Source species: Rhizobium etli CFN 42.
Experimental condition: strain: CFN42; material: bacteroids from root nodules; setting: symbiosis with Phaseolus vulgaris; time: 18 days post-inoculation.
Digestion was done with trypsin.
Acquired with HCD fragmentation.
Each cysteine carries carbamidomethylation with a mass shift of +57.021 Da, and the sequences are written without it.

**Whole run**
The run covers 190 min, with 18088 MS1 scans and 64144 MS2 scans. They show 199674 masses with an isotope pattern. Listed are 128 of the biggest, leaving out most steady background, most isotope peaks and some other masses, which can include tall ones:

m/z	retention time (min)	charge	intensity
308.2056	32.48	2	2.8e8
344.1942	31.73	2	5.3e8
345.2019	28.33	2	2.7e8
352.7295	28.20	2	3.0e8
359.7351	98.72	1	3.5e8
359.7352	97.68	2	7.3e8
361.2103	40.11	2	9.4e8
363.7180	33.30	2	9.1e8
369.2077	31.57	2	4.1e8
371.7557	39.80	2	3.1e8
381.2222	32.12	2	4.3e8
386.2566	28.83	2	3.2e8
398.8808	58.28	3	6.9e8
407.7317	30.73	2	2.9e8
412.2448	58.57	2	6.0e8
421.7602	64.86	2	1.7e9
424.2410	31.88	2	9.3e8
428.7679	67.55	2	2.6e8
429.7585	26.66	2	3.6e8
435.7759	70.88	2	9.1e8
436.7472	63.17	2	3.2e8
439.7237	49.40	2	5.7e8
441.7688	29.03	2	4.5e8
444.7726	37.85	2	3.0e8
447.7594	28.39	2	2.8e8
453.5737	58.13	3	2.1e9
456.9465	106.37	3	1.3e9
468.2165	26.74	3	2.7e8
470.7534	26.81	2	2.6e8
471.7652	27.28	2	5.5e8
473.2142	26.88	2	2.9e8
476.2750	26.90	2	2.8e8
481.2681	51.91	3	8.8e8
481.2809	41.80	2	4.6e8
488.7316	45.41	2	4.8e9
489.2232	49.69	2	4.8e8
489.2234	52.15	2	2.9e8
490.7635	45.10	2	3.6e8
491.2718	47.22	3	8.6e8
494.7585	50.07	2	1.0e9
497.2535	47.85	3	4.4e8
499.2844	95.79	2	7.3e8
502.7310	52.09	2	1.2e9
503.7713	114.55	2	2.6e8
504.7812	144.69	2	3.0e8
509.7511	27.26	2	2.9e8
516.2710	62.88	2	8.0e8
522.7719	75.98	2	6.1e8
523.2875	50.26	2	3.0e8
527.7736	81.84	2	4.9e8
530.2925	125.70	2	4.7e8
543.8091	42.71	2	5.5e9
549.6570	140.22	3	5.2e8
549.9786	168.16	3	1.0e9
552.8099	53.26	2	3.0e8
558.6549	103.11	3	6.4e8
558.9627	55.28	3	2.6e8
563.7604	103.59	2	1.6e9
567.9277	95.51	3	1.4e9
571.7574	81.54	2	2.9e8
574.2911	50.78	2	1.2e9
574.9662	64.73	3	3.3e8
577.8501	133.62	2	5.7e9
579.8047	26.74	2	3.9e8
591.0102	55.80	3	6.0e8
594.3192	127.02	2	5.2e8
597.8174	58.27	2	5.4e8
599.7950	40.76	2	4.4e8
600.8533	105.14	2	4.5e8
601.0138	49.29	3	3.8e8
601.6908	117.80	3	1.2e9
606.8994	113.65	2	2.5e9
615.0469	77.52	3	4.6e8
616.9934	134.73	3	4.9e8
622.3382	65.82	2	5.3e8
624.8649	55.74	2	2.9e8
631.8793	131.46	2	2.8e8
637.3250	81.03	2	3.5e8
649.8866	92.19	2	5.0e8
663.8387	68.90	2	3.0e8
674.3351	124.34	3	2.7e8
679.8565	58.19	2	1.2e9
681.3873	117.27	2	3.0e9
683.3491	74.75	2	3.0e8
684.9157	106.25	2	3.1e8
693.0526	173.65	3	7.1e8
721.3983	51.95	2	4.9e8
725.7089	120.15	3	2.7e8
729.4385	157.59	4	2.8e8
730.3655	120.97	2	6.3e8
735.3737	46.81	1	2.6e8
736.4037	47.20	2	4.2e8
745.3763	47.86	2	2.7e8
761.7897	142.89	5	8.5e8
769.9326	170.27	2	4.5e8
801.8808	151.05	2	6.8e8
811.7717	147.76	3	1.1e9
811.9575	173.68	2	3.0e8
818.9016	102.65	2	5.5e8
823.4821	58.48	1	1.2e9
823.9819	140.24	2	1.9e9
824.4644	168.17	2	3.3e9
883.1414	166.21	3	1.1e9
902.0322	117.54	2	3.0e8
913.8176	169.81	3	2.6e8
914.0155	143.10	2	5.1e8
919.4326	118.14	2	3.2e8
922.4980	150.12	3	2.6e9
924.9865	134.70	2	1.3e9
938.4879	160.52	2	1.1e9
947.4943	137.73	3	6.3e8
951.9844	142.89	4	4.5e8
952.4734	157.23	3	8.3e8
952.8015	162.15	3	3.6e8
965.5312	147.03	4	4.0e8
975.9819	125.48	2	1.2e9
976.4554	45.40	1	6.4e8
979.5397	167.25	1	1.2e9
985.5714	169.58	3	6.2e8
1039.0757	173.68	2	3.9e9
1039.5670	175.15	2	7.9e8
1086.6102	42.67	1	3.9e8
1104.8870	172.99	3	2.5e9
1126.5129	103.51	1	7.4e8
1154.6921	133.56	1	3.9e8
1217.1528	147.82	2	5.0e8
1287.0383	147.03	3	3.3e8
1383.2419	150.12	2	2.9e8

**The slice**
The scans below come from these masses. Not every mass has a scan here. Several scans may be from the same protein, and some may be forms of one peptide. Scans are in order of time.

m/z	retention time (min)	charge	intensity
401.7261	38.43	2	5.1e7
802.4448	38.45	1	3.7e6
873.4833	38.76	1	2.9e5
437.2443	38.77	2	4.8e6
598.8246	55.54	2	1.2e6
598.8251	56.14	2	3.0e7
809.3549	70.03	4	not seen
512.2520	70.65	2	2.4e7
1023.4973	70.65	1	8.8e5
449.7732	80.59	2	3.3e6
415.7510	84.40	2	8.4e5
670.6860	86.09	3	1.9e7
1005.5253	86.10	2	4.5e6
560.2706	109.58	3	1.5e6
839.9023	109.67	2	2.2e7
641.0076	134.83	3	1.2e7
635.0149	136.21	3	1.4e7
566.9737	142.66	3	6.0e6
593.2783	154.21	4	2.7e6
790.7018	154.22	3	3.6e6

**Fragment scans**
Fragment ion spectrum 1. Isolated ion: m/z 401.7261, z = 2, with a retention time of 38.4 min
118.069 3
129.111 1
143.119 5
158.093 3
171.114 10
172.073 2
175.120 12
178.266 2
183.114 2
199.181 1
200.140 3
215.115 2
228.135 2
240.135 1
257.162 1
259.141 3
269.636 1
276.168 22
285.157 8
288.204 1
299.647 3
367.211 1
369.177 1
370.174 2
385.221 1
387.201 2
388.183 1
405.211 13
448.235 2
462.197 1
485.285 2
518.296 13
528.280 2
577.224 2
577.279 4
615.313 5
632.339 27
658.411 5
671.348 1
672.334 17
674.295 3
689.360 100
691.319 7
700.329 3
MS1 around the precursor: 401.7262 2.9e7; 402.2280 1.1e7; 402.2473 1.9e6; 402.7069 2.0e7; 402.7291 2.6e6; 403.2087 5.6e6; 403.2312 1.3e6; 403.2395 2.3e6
Peptide call: IGNLETR (very high, 99%)
From: L-ornithine N(alpha)-acyltransferase (RHE_CH00390, Q2KD74)
Explained peaks: 143.119 -> a2 | 158.093 -> y1-17 | 171.114 -> b2 | 172.073 -> internal-GN | 175.120 -> y1 | 200.140 -> internal-NL-28 | 228.135 -> internal-NL | 257.162 -> a3 | 259.141 -> y2-17 | 276.168 -> y2 | 285.157 -> b3 | 387.201 -> y3-18 | 388.183 -> y3-17 | 405.211 -> y3 | 518.296 -> y4 | 615.313 -> y5-17 | 632.339 -> y5 | 671.348 -> y6-18 | 672.334 -> y6-17 | 689.360 -> y6

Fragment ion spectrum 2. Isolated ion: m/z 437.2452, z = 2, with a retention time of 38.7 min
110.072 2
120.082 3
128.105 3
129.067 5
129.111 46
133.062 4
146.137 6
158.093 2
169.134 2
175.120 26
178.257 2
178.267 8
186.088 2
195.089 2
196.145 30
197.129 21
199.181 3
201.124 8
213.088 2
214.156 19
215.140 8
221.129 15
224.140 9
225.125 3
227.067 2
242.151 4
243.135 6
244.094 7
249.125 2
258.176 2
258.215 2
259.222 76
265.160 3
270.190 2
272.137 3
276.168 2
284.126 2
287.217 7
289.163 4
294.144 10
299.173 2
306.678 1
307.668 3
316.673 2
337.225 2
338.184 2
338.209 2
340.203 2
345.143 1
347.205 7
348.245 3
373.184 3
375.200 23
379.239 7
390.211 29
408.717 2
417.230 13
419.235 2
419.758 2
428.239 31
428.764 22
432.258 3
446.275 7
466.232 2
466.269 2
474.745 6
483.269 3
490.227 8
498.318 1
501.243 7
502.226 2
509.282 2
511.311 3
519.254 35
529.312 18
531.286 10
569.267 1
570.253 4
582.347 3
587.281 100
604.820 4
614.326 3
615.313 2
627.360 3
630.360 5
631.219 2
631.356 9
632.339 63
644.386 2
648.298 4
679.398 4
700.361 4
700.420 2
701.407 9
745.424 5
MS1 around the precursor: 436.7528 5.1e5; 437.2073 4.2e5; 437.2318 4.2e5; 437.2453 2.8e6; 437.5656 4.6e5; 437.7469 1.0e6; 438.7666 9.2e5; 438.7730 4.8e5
Peptide call: QILETNR (very high, 99%)
From: Chitooligosaccharide deacetylase (RHE_PD00282, Q8KLG4)
Explained peaks: 158.093 -> y1-17 | 175.120 -> y1 | 214.156 -> a2 | 224.140 -> b2-18 | 225.125 -> b2-17 | 242.151 -> b2 | 272.137 -> y2-17 | 289.163 -> y2 | 307.668 -> y5-18^2 | 316.673 -> y5^2 | 337.225 -> b3-18 | 338.209 -> b3-17 | 345.143 -> internal-ETN | 373.184 -> y3-17 | 390.211 -> y3 | 428.239 -> p-18^2 | 466.269 -> b4-18 | 501.243 -> y4-18 | 502.226 -> y4-17 | 519.254 -> y4 | 614.326 -> y5-18 | 615.313 -> y5-17 | 632.339 -> y5 | 745.424 -> y6

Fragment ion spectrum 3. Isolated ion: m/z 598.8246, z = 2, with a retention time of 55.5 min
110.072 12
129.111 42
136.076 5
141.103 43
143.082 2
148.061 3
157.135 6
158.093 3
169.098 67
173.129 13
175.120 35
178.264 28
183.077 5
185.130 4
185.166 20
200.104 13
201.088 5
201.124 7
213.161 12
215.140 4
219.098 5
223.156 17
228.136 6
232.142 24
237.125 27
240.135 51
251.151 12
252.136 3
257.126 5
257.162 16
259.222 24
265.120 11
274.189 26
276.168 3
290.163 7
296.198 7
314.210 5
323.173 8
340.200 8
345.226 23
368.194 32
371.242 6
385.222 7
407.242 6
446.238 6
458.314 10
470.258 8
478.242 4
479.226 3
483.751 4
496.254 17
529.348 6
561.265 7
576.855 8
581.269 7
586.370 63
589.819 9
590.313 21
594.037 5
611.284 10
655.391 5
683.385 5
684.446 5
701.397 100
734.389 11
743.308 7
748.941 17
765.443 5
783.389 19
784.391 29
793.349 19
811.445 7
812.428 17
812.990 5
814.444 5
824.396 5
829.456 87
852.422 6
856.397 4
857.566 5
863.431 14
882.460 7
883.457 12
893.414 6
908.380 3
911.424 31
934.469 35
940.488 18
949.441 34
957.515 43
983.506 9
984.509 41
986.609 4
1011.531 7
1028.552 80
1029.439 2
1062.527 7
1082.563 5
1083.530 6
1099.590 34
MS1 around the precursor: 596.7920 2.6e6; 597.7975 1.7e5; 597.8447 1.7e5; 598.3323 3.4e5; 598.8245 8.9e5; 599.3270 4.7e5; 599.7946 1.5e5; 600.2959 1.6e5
Peptide call: PAAQQDGAILGR (very high, 99%)
From: L-ornithine N(alpha)-acyltransferase (RHE_CH00390, Q2KD74)
Explained peaks: 141.103 -> a2 | 143.082 -> internal-AA | 157.135 -> internal-AI-28 | 158.093 -> y1-17 | 169.098 -> b2 | 175.120 -> y1 | 185.130 -> internal-AI | 200.104 -> internal-AQ | 232.142 -> y2 | 240.135 -> b3 | 257.126 -> internal-QQ | 340.200 -> a4 | 345.226 -> y3 | 368.194 -> b4 | 458.314 -> y4 | 470.258 -> y9-18^2 | 478.242 -> b5-18 | 479.226 -> b5-17 | 496.254 -> b5 | 529.348 -> y5 | 586.370 -> y6 | 589.819 -> p-18^2 | 590.313 -> p-17^2 | 611.284 -> b6 | 683.385 -> y7-18 | 701.397 -> y7 | 811.445 -> y8-18 | 812.428 -> y8-17 | 829.456 -> y8 | 852.422 -> b9 | 940.488 -> y9-17 | 957.515 -> y9 | 1011.531 -> y10-17 | 1028.552 -> y10 | 1082.563 -> y11-17 | 1099.590 -> y11

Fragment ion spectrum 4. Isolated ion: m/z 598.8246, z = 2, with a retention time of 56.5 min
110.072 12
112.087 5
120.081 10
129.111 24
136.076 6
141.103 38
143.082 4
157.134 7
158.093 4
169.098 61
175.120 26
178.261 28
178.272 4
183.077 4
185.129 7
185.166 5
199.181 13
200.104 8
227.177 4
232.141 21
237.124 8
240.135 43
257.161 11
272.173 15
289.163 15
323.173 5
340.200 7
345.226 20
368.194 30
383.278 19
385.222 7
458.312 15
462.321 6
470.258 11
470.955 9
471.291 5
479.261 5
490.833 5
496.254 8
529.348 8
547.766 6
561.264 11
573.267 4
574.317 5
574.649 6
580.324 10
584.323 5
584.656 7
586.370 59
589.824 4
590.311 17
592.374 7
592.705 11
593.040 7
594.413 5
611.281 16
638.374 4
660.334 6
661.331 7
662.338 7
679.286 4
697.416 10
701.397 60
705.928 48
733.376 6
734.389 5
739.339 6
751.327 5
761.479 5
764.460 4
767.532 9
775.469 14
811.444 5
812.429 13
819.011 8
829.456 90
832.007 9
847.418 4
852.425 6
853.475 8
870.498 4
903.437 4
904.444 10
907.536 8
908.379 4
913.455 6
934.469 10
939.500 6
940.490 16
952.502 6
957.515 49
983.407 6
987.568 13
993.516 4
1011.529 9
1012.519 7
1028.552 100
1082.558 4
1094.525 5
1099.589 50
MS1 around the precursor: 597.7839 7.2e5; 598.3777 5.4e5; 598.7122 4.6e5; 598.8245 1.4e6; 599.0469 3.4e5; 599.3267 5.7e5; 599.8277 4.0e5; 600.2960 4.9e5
The same precursor as scan 3. Shared peaks include that scan's y4, y5, y6, y7, y8, y9, y10 and y11.
Peptide call: PAAQQDGAILGR (very high, 99%)
From: L-ornithine N(alpha)-acyltransferase (RHE_CH00390, Q2KD74)
Explained peaks: 112.087 -> immonium R-17 | 141.103 -> a2 | 143.082 -> internal-AA | 157.134 -> internal-AI-28 | 158.093 -> y1-17 | 169.098 -> b2 | 175.120 -> y1 | 185.129 -> internal-AI | 199.181 -> internal-IL-28 | 200.104 -> internal-AQ | 227.177 -> internal-IL | 232.141 -> y2 | 240.135 -> b3 | 340.200 -> a4 | 345.226 -> y3 | 368.194 -> b4 | 458.312 -> y4 | 470.258 -> y9-18^2 | 479.261 -> y9^2 | 496.254 -> b5 | 529.348 -> y5 | 586.370 -> y6 | 589.824 -> p-18^2 | 590.311 -> p-17^2 | 611.281 -> b6 | 701.397 -> y7 | 739.339 -> b8 | 811.444 -> y8-18 | 812.429 -> y8-17 | 829.456 -> y8 | 852.425 -> b9 | 939.500 -> y9-18 | 940.490 -> y9-17 | 957.515 -> y9 | 1011.529 -> y10-17 | 1028.552 -> y10 | 1082.558 -> y11-17 | 1099.589 -> y11

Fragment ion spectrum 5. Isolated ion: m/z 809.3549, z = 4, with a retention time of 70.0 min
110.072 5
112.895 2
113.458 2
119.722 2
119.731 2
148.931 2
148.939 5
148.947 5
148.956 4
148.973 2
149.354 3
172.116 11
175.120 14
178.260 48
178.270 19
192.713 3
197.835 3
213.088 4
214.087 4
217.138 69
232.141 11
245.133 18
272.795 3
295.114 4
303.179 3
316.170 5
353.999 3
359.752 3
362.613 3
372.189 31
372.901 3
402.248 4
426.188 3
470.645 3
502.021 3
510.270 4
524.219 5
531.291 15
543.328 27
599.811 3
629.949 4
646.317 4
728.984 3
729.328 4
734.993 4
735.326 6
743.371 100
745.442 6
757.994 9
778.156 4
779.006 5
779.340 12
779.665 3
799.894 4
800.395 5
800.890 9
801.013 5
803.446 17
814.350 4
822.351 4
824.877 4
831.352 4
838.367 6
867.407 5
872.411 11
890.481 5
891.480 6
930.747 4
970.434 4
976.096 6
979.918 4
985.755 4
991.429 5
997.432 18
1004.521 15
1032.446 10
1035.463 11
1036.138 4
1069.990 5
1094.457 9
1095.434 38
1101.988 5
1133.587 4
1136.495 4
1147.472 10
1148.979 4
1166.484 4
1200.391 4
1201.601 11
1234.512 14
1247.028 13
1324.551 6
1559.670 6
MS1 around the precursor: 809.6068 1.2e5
Peptide call: MIAEGHEVANHTM[+15.9949]THPDLSDCEPDEVQR (very high, 99%)
From: Chitooligosaccharide deacetylase (RHE_PD00282, Q8KLG4)
Explained peaks: 110.072 -> immonium H | 175.120 -> y1 | 213.088 -> internal-PD | 217.138 -> a2 | 245.133 -> b2 | 303.179 -> y2 | 316.170 -> b3 | 372.189 -> y6^2 | 402.248 -> y3 | 531.291 -> y4 | 629.949 -> b17^3 | 646.317 -> y5 | 734.993 -> b20^3 | 735.326 -> b20^3 isotope | 743.371 -> y6 | 831.352 -> b22^3 | 838.367 -> b15^2 | 867.407 -> b8 | 872.411 -> y7 | 997.432 -> y26^3 | 1032.446 -> y8 | 1035.463 -> b10-17 | 1101.988 -> b20^2 | 1147.472 -> y9 | 1148.979 -> y19^2 | 1234.512 -> y10 | 1559.670 -> y13

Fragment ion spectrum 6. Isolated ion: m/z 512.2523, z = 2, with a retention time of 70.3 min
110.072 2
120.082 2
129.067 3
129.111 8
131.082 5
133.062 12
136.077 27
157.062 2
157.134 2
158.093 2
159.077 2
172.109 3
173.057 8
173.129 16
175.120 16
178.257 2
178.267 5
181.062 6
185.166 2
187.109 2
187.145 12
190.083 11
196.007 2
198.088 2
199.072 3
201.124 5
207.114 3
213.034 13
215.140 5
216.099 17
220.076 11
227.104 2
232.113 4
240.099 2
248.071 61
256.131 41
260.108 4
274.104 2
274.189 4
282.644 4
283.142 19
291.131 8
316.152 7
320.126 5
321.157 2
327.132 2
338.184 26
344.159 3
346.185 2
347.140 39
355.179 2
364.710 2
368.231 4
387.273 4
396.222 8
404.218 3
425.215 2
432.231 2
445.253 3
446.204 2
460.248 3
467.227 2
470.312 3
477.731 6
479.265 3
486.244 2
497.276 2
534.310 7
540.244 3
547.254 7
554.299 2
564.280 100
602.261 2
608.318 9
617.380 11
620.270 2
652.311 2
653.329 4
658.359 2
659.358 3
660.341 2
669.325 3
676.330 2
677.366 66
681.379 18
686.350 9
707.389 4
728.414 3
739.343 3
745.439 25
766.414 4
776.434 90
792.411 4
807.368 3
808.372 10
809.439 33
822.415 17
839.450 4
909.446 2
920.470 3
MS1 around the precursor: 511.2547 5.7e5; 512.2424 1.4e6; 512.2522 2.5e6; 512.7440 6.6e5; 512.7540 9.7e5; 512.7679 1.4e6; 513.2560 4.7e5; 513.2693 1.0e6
Peptide call: SCVLPEYR (very high, 99%)
From: L-ornithine N(alpha)-acyltransferase (RHE_CH00390, Q2KD74)
Explained peaks: 136.077 -> immonium Y | 158.093 -> y1-17 | 175.120 -> y1 | 220.076 -> a2 | 227.104 -> internal-PE | 232.113 -> internal-CV-28 | 248.071 -> b2 | 260.108 -> internal-CV | 282.644 -> y4^2 | 321.157 -> y2-17 | 338.184 -> y2 | 347.140 -> b3 | 467.227 -> y3 | 547.254 -> y4-17 | 564.280 -> y4 | 659.358 -> y5-18 | 660.341 -> y5-17 | 677.366 -> y5 | 776.434 -> y6
Apparently also in the isolation window: SQQFM[+15.9949]LVR [z=2] - 216.099 -> b2 | 274.189 -> y2 | 344.159 -> b3 | 387.273 -> y3 | 534.310 -> y4 | 681.379 -> y5 | 809.439 -> y6

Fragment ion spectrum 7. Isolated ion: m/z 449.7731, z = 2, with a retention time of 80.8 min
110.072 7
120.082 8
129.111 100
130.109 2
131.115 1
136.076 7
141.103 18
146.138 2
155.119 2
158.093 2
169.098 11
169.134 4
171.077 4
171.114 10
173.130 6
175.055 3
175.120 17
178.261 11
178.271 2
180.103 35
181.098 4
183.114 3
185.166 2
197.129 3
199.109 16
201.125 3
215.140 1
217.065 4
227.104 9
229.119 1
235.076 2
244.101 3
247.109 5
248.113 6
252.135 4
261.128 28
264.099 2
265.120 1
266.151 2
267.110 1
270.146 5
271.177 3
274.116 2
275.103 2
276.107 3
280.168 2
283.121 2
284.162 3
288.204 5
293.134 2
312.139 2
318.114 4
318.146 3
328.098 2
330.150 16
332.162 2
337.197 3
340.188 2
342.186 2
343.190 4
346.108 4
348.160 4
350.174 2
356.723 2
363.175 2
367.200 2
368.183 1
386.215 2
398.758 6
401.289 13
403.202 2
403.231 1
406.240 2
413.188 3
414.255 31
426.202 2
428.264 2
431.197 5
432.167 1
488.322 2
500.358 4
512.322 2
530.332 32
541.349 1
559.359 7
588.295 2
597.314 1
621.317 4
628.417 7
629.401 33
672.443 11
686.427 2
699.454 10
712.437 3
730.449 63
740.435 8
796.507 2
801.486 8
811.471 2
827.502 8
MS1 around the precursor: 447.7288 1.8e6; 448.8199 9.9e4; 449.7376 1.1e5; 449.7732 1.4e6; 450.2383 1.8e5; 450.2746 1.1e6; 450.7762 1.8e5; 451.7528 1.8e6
Peptide call: APTVEILR (very high, 99%)
From: Probable peptide ABC transporter, substrate-binding-protein (RHE_PC00135, Q2K1I1)
Explained peaks: 141.103 -> a2 | 158.093 -> y1-17 | 169.098 -> b2 | 175.120 -> y1 | 252.135 -> b3-18 | 270.146 -> b3 | 271.177 -> y2-17 | 288.204 -> y2 | 356.723 -> y6-18^2 | 401.289 -> y3 | 414.255 -> y7^2 | 512.322 -> y4-18 | 530.332 -> y4 | 629.401 -> y5 | 712.437 -> y6-18 | 730.449 -> y6 | 827.502 -> y7

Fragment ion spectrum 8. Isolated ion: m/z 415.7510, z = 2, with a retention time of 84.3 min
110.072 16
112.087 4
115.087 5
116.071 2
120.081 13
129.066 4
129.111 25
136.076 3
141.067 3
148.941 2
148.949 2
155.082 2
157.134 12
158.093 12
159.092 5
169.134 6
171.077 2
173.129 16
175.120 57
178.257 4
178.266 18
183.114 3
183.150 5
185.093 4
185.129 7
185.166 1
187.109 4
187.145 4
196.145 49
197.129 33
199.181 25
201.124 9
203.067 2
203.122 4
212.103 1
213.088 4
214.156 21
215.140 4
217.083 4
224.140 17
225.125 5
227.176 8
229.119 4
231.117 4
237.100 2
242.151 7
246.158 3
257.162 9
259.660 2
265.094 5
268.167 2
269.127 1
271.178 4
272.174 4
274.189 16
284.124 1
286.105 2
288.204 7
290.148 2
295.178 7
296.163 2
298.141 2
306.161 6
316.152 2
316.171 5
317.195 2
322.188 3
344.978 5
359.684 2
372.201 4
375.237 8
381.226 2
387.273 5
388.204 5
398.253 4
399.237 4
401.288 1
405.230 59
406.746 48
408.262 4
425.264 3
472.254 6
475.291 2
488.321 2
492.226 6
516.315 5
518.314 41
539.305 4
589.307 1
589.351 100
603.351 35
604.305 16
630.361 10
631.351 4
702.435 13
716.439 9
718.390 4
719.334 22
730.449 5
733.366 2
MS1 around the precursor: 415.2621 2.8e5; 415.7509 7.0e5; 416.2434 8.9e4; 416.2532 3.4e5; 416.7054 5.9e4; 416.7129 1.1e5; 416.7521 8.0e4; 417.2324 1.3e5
Peptide call: QLALMVR (very high, 99%)
From: Probable peptide ABC transporter, substrate-binding-protein (RHE_PC00135, Q2K1I1)
Explained peaks: 112.087 -> immonium R-17 | 157.134 -> internal-LA-28 | 158.093 -> y1-17 | 175.120 -> y1 | 185.129 -> internal-LA | 203.122 -> internal-MV-28 | 214.156 -> a2 | 224.140 -> b2-18 | 225.125 -> b2-17 | 231.117 -> internal-MV | 242.151 -> b2 | 257.162 -> y2-17 | 259.660 -> y4^2 | 274.189 -> y2 | 295.178 -> y5^2 | 296.163 -> b3-17 | 316.171 -> internal-ALM | 388.204 -> y3-17 | 405.230 -> y3 | 406.746 -> p-18^2 | 408.262 -> b4-18 | 518.314 -> y4 | 539.305 -> b5-18 | 589.351 -> y5 | 702.435 -> y6

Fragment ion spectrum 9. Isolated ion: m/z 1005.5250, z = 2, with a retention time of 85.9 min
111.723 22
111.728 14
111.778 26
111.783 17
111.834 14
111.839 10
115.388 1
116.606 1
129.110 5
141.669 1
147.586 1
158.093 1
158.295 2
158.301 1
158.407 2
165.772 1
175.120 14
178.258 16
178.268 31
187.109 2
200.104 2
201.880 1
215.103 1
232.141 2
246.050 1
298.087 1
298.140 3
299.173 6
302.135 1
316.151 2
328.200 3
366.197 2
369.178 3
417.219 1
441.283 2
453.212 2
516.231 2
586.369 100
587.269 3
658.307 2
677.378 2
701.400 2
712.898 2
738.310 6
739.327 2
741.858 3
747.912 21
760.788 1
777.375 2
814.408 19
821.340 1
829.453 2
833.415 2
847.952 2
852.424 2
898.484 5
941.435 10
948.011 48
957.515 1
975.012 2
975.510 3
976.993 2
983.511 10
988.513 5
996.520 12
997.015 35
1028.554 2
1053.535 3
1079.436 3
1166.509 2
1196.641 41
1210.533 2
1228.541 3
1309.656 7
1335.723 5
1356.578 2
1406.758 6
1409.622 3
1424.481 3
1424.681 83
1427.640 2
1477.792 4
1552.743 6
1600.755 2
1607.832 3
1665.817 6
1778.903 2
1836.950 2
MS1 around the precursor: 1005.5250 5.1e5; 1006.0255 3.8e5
Against scan 3, the neutral mass is about 813.40 Da heavier. Shared peaks include scan 3's y1, y2, y6, y7, y8, y9 and y10. Moved by the same mass: scan 3's b3 to 1053.535 (b11 here), b5 to 1309.656 (b13 here), b6 to 1424.681 (b14 here), b9 to 1665.817 (b17 here).
Peptide call: DVTAEAARPAAQQDGAILGR (very high, 99%)
From: L-ornithine N(alpha)-acyltransferase (RHE_CH00390, Q2KD74)
Explained peaks: 158.093 -> y1-17 | 175.120 -> y1 | 187.109 -> a2 | 200.104 -> internal-AQ | 215.103 -> b2 | 232.141 -> y2 | 298.140 -> b3-18 | 302.135 -> internal-TAE | 316.151 -> b3 | 328.200 -> y3-17 | 369.178 -> b4-18 | 441.283 -> y4-17 | 516.231 -> b5 | 586.369 -> y6 | 587.269 -> b6 | 658.307 -> b7 | 701.400 -> y7 | 747.912 -> y15^2 | 814.408 -> b8 | 829.453 -> y8 | 833.415 -> b17^2 | 847.952 -> y17^2 | 898.484 -> y18^2 | 948.011 -> y19^2 | 957.515 -> y9 | 996.520 -> p-18^2 | 997.015 -> p-17^2 | 1028.554 -> y10 | 1053.535 -> b11 | 1196.641 -> y12 | 1309.656 -> b13 | 1335.723 -> y13-17 | 1406.758 -> y14-17 | 1424.681 -> b14 | 1477.792 -> y15-17 | 1552.743 -> b16 | 1665.817 -> b17 | 1778.903 -> b18

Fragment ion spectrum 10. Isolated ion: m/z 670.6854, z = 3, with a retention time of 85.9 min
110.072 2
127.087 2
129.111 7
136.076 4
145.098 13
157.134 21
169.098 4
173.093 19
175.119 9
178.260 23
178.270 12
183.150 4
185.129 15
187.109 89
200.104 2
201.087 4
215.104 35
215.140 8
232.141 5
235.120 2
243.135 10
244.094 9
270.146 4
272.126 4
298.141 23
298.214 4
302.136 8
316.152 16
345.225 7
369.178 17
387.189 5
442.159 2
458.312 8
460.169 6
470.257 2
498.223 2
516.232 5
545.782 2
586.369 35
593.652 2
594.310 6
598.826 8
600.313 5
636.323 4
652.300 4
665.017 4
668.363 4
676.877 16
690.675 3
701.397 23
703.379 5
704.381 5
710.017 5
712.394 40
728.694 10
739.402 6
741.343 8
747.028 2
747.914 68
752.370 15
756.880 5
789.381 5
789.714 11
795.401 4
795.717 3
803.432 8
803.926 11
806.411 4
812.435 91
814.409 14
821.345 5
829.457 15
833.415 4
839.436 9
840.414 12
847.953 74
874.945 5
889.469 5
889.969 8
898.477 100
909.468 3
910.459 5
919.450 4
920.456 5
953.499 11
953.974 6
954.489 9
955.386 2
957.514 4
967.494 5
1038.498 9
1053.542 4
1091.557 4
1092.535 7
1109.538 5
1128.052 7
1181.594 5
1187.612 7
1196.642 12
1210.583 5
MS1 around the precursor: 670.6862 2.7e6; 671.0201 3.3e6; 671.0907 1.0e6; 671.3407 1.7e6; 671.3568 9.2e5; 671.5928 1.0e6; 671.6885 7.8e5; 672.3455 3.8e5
Same neutral mass as scan 9, in a different charge state and at about the same time. Recurring here: that scan's y6, y7, y8, y9, y12, y15^2, y17^2 and y18^2.
Peptide call: DVTAEAARPAAQQDGAILGR (very high, 99%)
From: L-ornithine N(alpha)-acyltransferase (RHE_CH00390, Q2KD74)
Explained peaks: 145.098 -> internal-TA-28 | 169.098 -> internal-PA | 173.093 -> internal-TA | 175.119 -> y1 | 187.109 -> a2 | 200.104 -> internal-AQ | 201.087 -> internal-AE | 215.104 -> b2 | 232.141 -> y2 | 244.094 -> internal-QD | 272.126 -> internal-AEA | 298.141 -> b3-18 | 302.136 -> internal-TAE | 316.152 -> b3 | 345.225 -> y3 | 369.178 -> b4-18 | 387.189 -> b4 | 458.312 -> y4 | 470.257 -> y9-18^2 | 498.223 -> b5-18 | 516.232 -> b5 | 586.369 -> y6 | 598.826 -> y12^2 | 665.017 -> p-17^3 | 668.363 -> y13-17^2 | 676.877 -> y13^2 | 701.397 -> y7 | 712.394 -> y14^2 | 739.402 -> y15-17^2 | 747.914 -> y15^2 | 803.432 -> y16-18^2 | 803.926 -> y16-17^2 | 812.435 -> y16^2 | 814.409 -> b8 | 829.457 -> y8 | 833.415 -> b17^2 | 839.436 -> y17-17^2 | 847.953 -> y17^2 | 889.469 -> y18-18^2 | 889.969 -> y18-18^2 isotope | 898.477 -> y18^2 | 909.468 -> b19-18^2 | 957.514 -> y9 | 1053.542 -> b11 | 1181.594 -> b12 | 1196.642 -> y12
Apparently also in the isolation window: ALLEAGGYSAHVHTSPHLVNWHER [z=4] - 185.129 -> b2 | 298.214 -> b3 | 741.343 -> y5 | 840.414 -> y6 | 953.499 -> y7 | 1187.612 -> y9

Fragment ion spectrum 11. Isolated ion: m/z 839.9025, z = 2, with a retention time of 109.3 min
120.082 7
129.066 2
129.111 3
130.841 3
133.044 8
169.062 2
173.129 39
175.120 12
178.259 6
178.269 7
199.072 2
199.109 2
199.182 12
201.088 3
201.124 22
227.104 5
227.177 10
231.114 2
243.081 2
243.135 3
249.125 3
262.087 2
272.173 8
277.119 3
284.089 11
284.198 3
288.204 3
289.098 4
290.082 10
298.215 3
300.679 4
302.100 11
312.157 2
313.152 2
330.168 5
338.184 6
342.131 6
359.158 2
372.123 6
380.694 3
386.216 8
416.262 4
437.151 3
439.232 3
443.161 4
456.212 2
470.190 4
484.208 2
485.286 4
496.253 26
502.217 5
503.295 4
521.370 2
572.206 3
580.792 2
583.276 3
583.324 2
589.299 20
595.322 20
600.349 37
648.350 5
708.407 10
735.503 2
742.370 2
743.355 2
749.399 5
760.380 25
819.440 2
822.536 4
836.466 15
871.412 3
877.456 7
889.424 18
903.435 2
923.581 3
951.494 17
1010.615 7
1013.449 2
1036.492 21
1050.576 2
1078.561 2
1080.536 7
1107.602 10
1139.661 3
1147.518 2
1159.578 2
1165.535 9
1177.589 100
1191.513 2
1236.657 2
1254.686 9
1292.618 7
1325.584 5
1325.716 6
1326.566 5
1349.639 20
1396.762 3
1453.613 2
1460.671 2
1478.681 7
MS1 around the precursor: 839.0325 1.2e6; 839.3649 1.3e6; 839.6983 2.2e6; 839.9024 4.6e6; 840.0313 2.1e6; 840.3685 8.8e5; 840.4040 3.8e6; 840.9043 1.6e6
Peptide call: SLEGDPEDQIVGTYR (very high, 99%)
From: L-ornithine N(alpha)-acyltransferase (RHE_CH00390, Q2KD74)
Explained peaks: 173.129 -> a2 | 175.120 -> y1 | 199.109 -> internal-PE-28 | 201.124 -> b2 | 227.104 -> internal-PE | 243.135 -> internal-LE | 284.089 -> internal-EGD-18 | 302.100 -> internal-EGD | 312.157 -> b3-18 | 330.168 -> b3 | 338.184 -> y2 | 342.131 -> internal-DPE | 439.232 -> y3 | 470.190 -> internal-PEDQ | 484.208 -> b5-18 | 496.253 -> y4 | 502.217 -> b5 | 583.276 -> internal-PEDQI | 589.299 -> y10^2 | 595.322 -> y5 | 708.407 -> y6 | 819.440 -> y7-17 | 836.466 -> y7 | 951.494 -> y8 | 1080.536 -> y9 | 1159.578 -> y10-18 | 1165.535 -> b11-18 | 1177.589 -> y10 | 1292.618 -> y11 | 1349.639 -> y12 | 1460.671 -> y13-18 | 1478.681 -> y13
Apparently also in the isolation window: IIASQCTQCGACEFECPSGAIR [z=3] - 227.177 -> b2 | 288.204 -> y2 | 298.215 -> b3 | 416.262 -> y4 | 503.295 -> y5 | 600.349 -> y6 | 760.380 -> y7 | 889.424 -> y8 | 1036.492 -> y9

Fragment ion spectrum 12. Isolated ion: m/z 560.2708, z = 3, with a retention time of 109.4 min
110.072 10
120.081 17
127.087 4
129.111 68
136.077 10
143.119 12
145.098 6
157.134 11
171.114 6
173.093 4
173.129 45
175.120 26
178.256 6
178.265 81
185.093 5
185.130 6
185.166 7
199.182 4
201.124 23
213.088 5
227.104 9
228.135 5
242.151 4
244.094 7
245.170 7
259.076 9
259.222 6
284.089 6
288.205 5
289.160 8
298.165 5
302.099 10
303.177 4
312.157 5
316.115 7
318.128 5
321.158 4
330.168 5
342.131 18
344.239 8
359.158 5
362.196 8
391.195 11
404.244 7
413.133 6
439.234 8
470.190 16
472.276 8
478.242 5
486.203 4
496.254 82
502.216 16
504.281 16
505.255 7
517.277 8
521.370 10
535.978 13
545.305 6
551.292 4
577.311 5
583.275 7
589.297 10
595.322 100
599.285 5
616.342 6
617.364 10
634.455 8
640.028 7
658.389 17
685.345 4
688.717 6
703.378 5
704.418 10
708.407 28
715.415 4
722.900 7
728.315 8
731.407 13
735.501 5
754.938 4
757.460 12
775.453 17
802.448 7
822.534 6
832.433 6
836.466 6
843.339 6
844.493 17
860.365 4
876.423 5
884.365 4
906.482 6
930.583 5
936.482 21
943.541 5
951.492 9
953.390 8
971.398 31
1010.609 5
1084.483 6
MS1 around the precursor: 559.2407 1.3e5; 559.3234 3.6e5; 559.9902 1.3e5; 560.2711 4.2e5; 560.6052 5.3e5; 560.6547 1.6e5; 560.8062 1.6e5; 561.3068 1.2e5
The same neutral mass as scan 11, in a different charge state and at about the same time. Recurring here: that scan's y1, y3, y4, y5, y6, y7, y8 and y10^2.
Peptide call: SLEGDPEDQIVGTYR (very high, 99%)
From: L-ornithine N(alpha)-acyltransferase (RHE_CH00390, Q2KD74)
Explained peaks: 136.077 -> immonium Y | 173.129 -> a2 | 175.120 -> y1 | 201.124 -> b2 | 284.089 -> internal-EGD-18 | 289.160 -> y5-18^2 | 298.165 -> y5^2 | 302.099 -> internal-EGD | 312.157 -> b3-18 | 321.158 -> y2-17 | 330.168 -> b3 | 342.131 -> internal-DPE | 439.234 -> y3 | 470.190 -> internal-PEDQ | 478.242 -> y4-18 | 496.254 -> y4 | 502.216 -> b5 | 577.311 -> y5-18 | 583.275 -> internal-PEDQI | 589.297 -> y10^2 | 595.322 -> y5 | 708.407 -> y6 | 728.315 -> b7 | 836.466 -> y7 | 843.339 -> b8 | 951.492 -> y8 | 953.390 -> b9-18 | 971.398 -> b9 | 1084.483 -> b10

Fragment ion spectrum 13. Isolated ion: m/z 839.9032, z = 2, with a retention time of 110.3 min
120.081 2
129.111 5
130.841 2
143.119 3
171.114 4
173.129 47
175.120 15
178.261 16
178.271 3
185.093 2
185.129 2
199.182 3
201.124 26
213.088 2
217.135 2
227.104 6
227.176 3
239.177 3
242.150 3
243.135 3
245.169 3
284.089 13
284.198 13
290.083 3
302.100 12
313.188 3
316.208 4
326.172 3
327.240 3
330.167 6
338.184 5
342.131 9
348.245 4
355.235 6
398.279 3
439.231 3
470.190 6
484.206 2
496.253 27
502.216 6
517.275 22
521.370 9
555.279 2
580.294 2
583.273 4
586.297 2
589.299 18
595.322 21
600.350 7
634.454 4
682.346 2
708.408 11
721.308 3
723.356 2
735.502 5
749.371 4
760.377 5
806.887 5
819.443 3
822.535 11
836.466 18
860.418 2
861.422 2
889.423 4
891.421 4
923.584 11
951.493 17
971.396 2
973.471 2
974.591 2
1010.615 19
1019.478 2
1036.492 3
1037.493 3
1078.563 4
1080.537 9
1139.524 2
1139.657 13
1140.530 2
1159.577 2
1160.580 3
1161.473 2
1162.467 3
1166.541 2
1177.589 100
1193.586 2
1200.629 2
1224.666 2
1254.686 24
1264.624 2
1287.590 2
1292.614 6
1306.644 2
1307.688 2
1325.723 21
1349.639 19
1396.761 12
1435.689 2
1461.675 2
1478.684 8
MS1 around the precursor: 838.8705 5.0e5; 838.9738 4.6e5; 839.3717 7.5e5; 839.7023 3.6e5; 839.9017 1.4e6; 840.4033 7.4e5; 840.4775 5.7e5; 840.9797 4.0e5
Same neutral mass as scan 12, at another charge. Recurring here: that scan's y1, y3, y4, y5, y6, y7, y8 and y10^2.
Peptide call: SLEGDPEDQIVGTYR (very high, 99%)
From: L-ornithine N(alpha)-acyltransferase (RHE_CH00390, Q2KD74)
Explained peaks: 173.129 -> a2 | 175.120 -> y1 | 185.093 -> internal-DP-28 | 201.124 -> b2 | 213.088 -> internal-DP | 227.104 -> internal-PE | 242.150 -> internal-QI | 243.135 -> internal-LE | 284.089 -> internal-EGD-18 | 302.100 -> internal-EGD | 330.167 -> b3 | 338.184 -> y2 | 342.131 -> internal-DPE | 439.231 -> y3 | 470.190 -> internal-PEDQ | 484.206 -> b5-18 | 496.253 -> y4 | 502.216 -> b5 | 580.294 -> y10-18^2 | 583.273 -> internal-PEDQI | 589.299 -> y10^2 | 595.322 -> y5 | 682.346 -> internal-PEDQIV | 708.408 -> y6 | 819.443 -> y7-17 | 836.466 -> y7 | 951.493 -> y8 | 971.396 -> b9 | 1080.537 -> y9 | 1159.577 -> y10-18 | 1160.580 -> y10-18 isotope | 1177.589 -> y10 | 1292.614 -> y11 | 1349.639 -> y12 | 1478.684 -> y13

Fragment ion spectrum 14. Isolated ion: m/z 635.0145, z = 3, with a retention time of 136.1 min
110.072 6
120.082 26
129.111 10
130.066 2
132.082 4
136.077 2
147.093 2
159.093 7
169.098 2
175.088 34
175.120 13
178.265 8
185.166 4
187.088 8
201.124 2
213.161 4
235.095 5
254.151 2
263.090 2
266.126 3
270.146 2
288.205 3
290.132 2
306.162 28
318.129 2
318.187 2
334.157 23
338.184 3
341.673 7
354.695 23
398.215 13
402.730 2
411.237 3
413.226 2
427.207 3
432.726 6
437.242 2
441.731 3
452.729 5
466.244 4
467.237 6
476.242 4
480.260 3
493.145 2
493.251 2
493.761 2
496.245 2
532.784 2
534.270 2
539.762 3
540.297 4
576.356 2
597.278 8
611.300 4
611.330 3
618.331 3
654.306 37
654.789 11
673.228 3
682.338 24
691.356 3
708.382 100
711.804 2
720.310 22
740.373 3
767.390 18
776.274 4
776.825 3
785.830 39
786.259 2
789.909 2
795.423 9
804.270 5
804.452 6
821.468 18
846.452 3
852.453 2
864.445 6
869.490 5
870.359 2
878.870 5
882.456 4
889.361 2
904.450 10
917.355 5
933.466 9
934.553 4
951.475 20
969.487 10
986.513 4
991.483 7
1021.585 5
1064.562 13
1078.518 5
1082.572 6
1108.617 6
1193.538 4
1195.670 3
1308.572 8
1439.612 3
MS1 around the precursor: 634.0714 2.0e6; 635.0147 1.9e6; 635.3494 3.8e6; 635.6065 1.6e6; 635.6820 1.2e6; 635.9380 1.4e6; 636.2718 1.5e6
Peptide call: HQTIMALSSIIPALHDR (very high, 99%)
From: Chitooligosaccharide deacetylase (RHE_PD00282, Q8KLG4)
Explained peaks: 110.072 -> immonium H | 169.098 -> internal-PA | 175.088 -> b3-18^2 | 175.120 -> y1 | 201.124 -> internal-LS | 266.126 -> b2 | 341.673 -> b6^2 | 354.695 -> y6^2 | 398.215 -> b7^2 | 411.237 -> y7^2 | 427.207 -> y3 | 432.726 -> b8-18^2 | 441.731 -> b8^2 | 476.242 -> b9-18^2 | 480.260 -> b4 | 532.784 -> b10-18^2 | 534.270 -> internal-PALHD | 540.297 -> y4 | 611.300 -> b5 | 611.330 -> y5 | 682.338 -> b6 | 691.356 -> y6-17 | 708.382 -> y6 | 795.423 -> b7 | 821.468 -> y7 | 864.445 -> b8-18 | 882.456 -> b8 | 934.553 -> y8 | 951.475 -> b9-18 | 969.487 -> b9 | 1021.585 -> y9 | 1064.562 -> b10-18 | 1082.572 -> b10 | 1108.617 -> y10
Apparently also in the isolation window: FWMMDDSSHIGMQYR [z=3] - 334.157 -> b2 | 338.184 -> y2 | 466.244 -> y3 | 654.306 -> y5 | 767.390 -> y6 | 904.450 -> y7 | 991.483 -> y8 | 1078.518 -> y9 | 1193.538 -> y10 | 1308.572 -> y11 | 1439.612 -> y12

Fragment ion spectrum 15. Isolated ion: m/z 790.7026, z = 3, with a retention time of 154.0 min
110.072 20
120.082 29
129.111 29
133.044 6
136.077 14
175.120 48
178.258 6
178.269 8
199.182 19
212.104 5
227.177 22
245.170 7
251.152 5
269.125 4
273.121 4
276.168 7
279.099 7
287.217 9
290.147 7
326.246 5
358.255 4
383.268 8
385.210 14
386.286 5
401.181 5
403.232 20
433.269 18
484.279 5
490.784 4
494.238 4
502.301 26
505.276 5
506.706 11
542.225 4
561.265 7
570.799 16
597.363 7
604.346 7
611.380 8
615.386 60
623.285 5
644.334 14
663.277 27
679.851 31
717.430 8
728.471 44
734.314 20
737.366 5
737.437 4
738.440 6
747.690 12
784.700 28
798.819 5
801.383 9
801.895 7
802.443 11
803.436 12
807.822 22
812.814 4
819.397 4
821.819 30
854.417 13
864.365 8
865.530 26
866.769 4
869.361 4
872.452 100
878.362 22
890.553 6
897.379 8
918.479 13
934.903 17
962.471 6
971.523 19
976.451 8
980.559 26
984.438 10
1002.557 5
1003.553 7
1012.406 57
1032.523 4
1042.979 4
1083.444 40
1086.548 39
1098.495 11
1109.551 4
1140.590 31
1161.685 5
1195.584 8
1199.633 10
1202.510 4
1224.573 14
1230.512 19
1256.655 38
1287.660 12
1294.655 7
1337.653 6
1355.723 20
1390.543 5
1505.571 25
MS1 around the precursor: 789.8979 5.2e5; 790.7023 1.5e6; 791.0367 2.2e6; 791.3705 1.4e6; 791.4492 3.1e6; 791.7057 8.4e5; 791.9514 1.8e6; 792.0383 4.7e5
Peptide call: ERDFDAYDAFCDHLLVLDR (very high, 99%)
From: L-ornithine N(alpha)-acyltransferase (RHE_CH00390, Q2KD74)
Explained peaks: 110.072 -> immonium H | 120.082 -> immonium F | 133.044 -> immonium C(cam) | 136.077 -> immonium Y | 175.120 -> y1 | 251.152 -> internal-HL | 269.125 -> b2-17 | 273.121 -> y2-17 | 279.099 -> internal-YD | 290.147 -> y2 | 401.181 -> b3 | 403.232 -> y3 | 433.269 -> y7^2 | 490.784 -> y8^2 | 502.301 -> y4 | 506.706 -> b8^2 | 542.225 -> b9^2 | 570.799 -> y9^2 | 615.386 -> y5 | 644.334 -> y10^2 | 663.277 -> b5 | 679.851 -> y11^2 | 728.471 -> y6 | 734.314 -> b6 | 737.366 -> y12^2 | 747.690 -> y18^3 | 784.700 -> p-18^3 | 812.814 -> b13-18^2 | 821.819 -> b13^2 | 854.417 -> y14^2 | 865.530 -> y7 | 869.361 -> b14-18^2 | 878.362 -> b14^2 | 897.379 -> b7 | 934.903 -> b15^2 | 976.451 -> y16-18^2 | 980.559 -> y8 | 984.438 -> b16^2 | 1012.406 -> b8 | 1042.979 -> y17^2 | 1083.444 -> b9 | 1098.495 -> b18^2 | 1140.590 -> y9 | 1202.510 -> a10 | 1230.512 -> b10 | 1287.660 -> y10 | 1390.543 -> b11 | 1505.571 -> b12
Apparently also in the isolation window: LIVGLDVPTIGEAER [z=2] - 227.177 -> b2 | 326.246 -> b3 | 383.268 -> b4 | 561.265 -> y5 | 611.380 -> b6 | 872.452 -> y8 | 971.523 -> y9 | 1086.548 -> y10 | 1199.633 -> y11 | 1256.655 -> y12 | 1355.723 -> y13

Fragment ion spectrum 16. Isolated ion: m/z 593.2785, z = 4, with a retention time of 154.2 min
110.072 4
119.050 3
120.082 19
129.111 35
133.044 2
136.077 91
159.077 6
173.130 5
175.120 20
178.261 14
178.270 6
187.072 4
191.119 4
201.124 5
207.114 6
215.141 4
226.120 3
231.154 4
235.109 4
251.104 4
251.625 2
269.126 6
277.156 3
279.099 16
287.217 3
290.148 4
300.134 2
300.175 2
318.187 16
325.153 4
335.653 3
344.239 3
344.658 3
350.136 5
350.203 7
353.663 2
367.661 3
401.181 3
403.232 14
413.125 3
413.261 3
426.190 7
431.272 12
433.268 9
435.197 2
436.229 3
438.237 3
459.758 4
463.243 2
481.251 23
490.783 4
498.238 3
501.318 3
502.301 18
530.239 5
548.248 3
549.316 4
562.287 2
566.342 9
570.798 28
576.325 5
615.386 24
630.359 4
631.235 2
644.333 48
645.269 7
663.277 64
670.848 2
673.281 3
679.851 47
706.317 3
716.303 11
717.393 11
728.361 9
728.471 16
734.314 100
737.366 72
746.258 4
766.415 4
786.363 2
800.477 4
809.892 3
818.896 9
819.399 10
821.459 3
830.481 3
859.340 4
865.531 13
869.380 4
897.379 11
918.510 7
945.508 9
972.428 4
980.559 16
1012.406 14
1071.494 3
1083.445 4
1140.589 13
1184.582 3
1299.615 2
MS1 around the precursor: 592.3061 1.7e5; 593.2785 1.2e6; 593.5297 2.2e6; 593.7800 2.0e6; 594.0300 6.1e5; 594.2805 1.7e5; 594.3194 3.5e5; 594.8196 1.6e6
Same neutral mass as scan 15, at another charge and at about the same time. Recurring here: scan 15's y7^2, y8, y8^2, y9, y9^2, y10^2, y11^2 and y12^2.
Peptide call: ERDFDAYDAFCDHLLVLDR (very high, 99%)
From: L-ornithine N(alpha)-acyltransferase (RHE_CH00390, Q2KD74)
Explained peaks: 110.072 -> immonium H | 120.082 -> immonium F | 133.044 -> immonium C(cam) | 136.077 -> immonium Y | 159.077 -> internal-DA-28 | 175.120 -> y1 | 187.072 -> internal-DA | 207.114 -> internal-AY-28 | 235.109 -> internal-AY | 251.104 -> internal-YD-28 | 269.126 -> b2-17 | 279.099 -> internal-YD | 290.148 -> y2 | 350.136 -> internal-DAY | 367.661 -> b6^2 | 401.181 -> b3 | 403.232 -> y3 | 413.125 -> internal-CDH | 433.268 -> y7^2 | 490.783 -> y8^2 | 502.301 -> y4 | 530.239 -> b4-18 | 548.248 -> b4 | 562.287 -> y9-17^2 | 570.798 -> y9^2 | 615.386 -> y5 | 644.333 -> y10^2 | 645.269 -> b5-18 | 663.277 -> b5 | 670.848 -> y11-18^2 | 679.851 -> y11^2 | 706.317 -> a6 | 716.303 -> b6-18 | 728.361 -> y12-18^2 | 728.471 -> y6 | 734.314 -> b6 | 737.366 -> y12^2 | 809.892 -> y13-18^2 | 818.896 -> y13^2 | 819.399 -> y13^2 isotope | 865.531 -> y7 | 869.380 -> a7 | 897.379 -> b7 | 980.559 -> y8 | 1012.406 -> b8 | 1083.445 -> b9 | 1140.589 -> y9

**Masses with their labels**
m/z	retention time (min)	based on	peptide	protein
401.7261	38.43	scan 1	IGNLETR	L-ornithine N(alpha)-acyltransferase (Q2KD74)
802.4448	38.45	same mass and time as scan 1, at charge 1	IGNLETR	L-ornithine N(alpha)-acyltransferase (Q2KD74)
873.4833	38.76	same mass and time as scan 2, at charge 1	QILETNR	Chitooligosaccharide deacetylase (Q8KLG4)
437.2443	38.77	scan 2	QILETNR	Chitooligosaccharide deacetylase (Q8KLG4)
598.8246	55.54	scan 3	PAAQQDGAILGR	L-ornithine N(alpha)-acyltransferase (Q2KD74)
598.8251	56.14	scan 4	PAAQQDGAILGR	L-ornithine N(alpha)-acyltransferase (Q2KD74)
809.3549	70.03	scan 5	MIAEGHEVANHTM[+15.9949]THPDLSDCEPDEVQR	Chitooligosaccharide deacetylase (Q8KLG4)
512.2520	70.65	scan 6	SCVLPEYR	L-ornithine N(alpha)-acyltransferase (Q2KD74)
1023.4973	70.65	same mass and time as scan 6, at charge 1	SCVLPEYR	L-ornithine N(alpha)-acyltransferase (Q2KD74)
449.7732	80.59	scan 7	APTVEILR	Probable peptide ABC transporter, substrate-binding-protein (Q2K1I1)
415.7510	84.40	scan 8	QLALMVR	Probable peptide ABC transporter, substrate-binding-protein (Q2K1I1)
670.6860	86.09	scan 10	DVTAEAARPAAQQDGAILGR	L-ornithine N(alpha)-acyltransferase (Q2KD74)
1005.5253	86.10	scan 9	DVTAEAARPAAQQDGAILGR	L-ornithine N(alpha)-acyltransferase (Q2KD74)
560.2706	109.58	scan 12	SLEGDPEDQIVGTYR	L-ornithine N(alpha)-acyltransferase (Q2KD74)
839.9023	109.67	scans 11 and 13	SLEGDPEDQIVGTYR	L-ornithine N(alpha)-acyltransferase (Q2KD74)
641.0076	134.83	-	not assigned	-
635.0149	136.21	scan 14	HQTIMALSSIIPALHDR	Chitooligosaccharide deacetylase (Q8KLG4)
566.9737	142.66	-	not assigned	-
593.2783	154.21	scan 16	ERDFDAYDAFCDHLLVLDR	L-ornithine N(alpha)-acyltransferase (Q2KD74)
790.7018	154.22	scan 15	ERDFDAYDAFCDHLLVLDR	L-ornithine N(alpha)-acyltransferase (Q2KD74)

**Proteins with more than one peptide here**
- Scans 1, 3, 4, 6, 9, 10, 11, 12, 13, 15 and 16: 6 peptides of L-ornithine N(alpha)-acyltransferase (RHE_CH00390, Q2KD74). These scans cover residues 10-36, 71-104 and 143-150 of its 289 residues.
- Scans 2, 5 and 14: 3 peptides of Chitooligosaccharide deacetylase (RHE_PD00282, Q8KLG4). These scans cover residues 69-103 and 192-208 of its 219 residues.
- Scans 7 and 8: 2 peptides of Probable peptide ABC transporter, substrate-binding-protein (RHE_PC00135, Q2K1I1). These scans cover residues 273-280 and 474-480 of its 525 residues.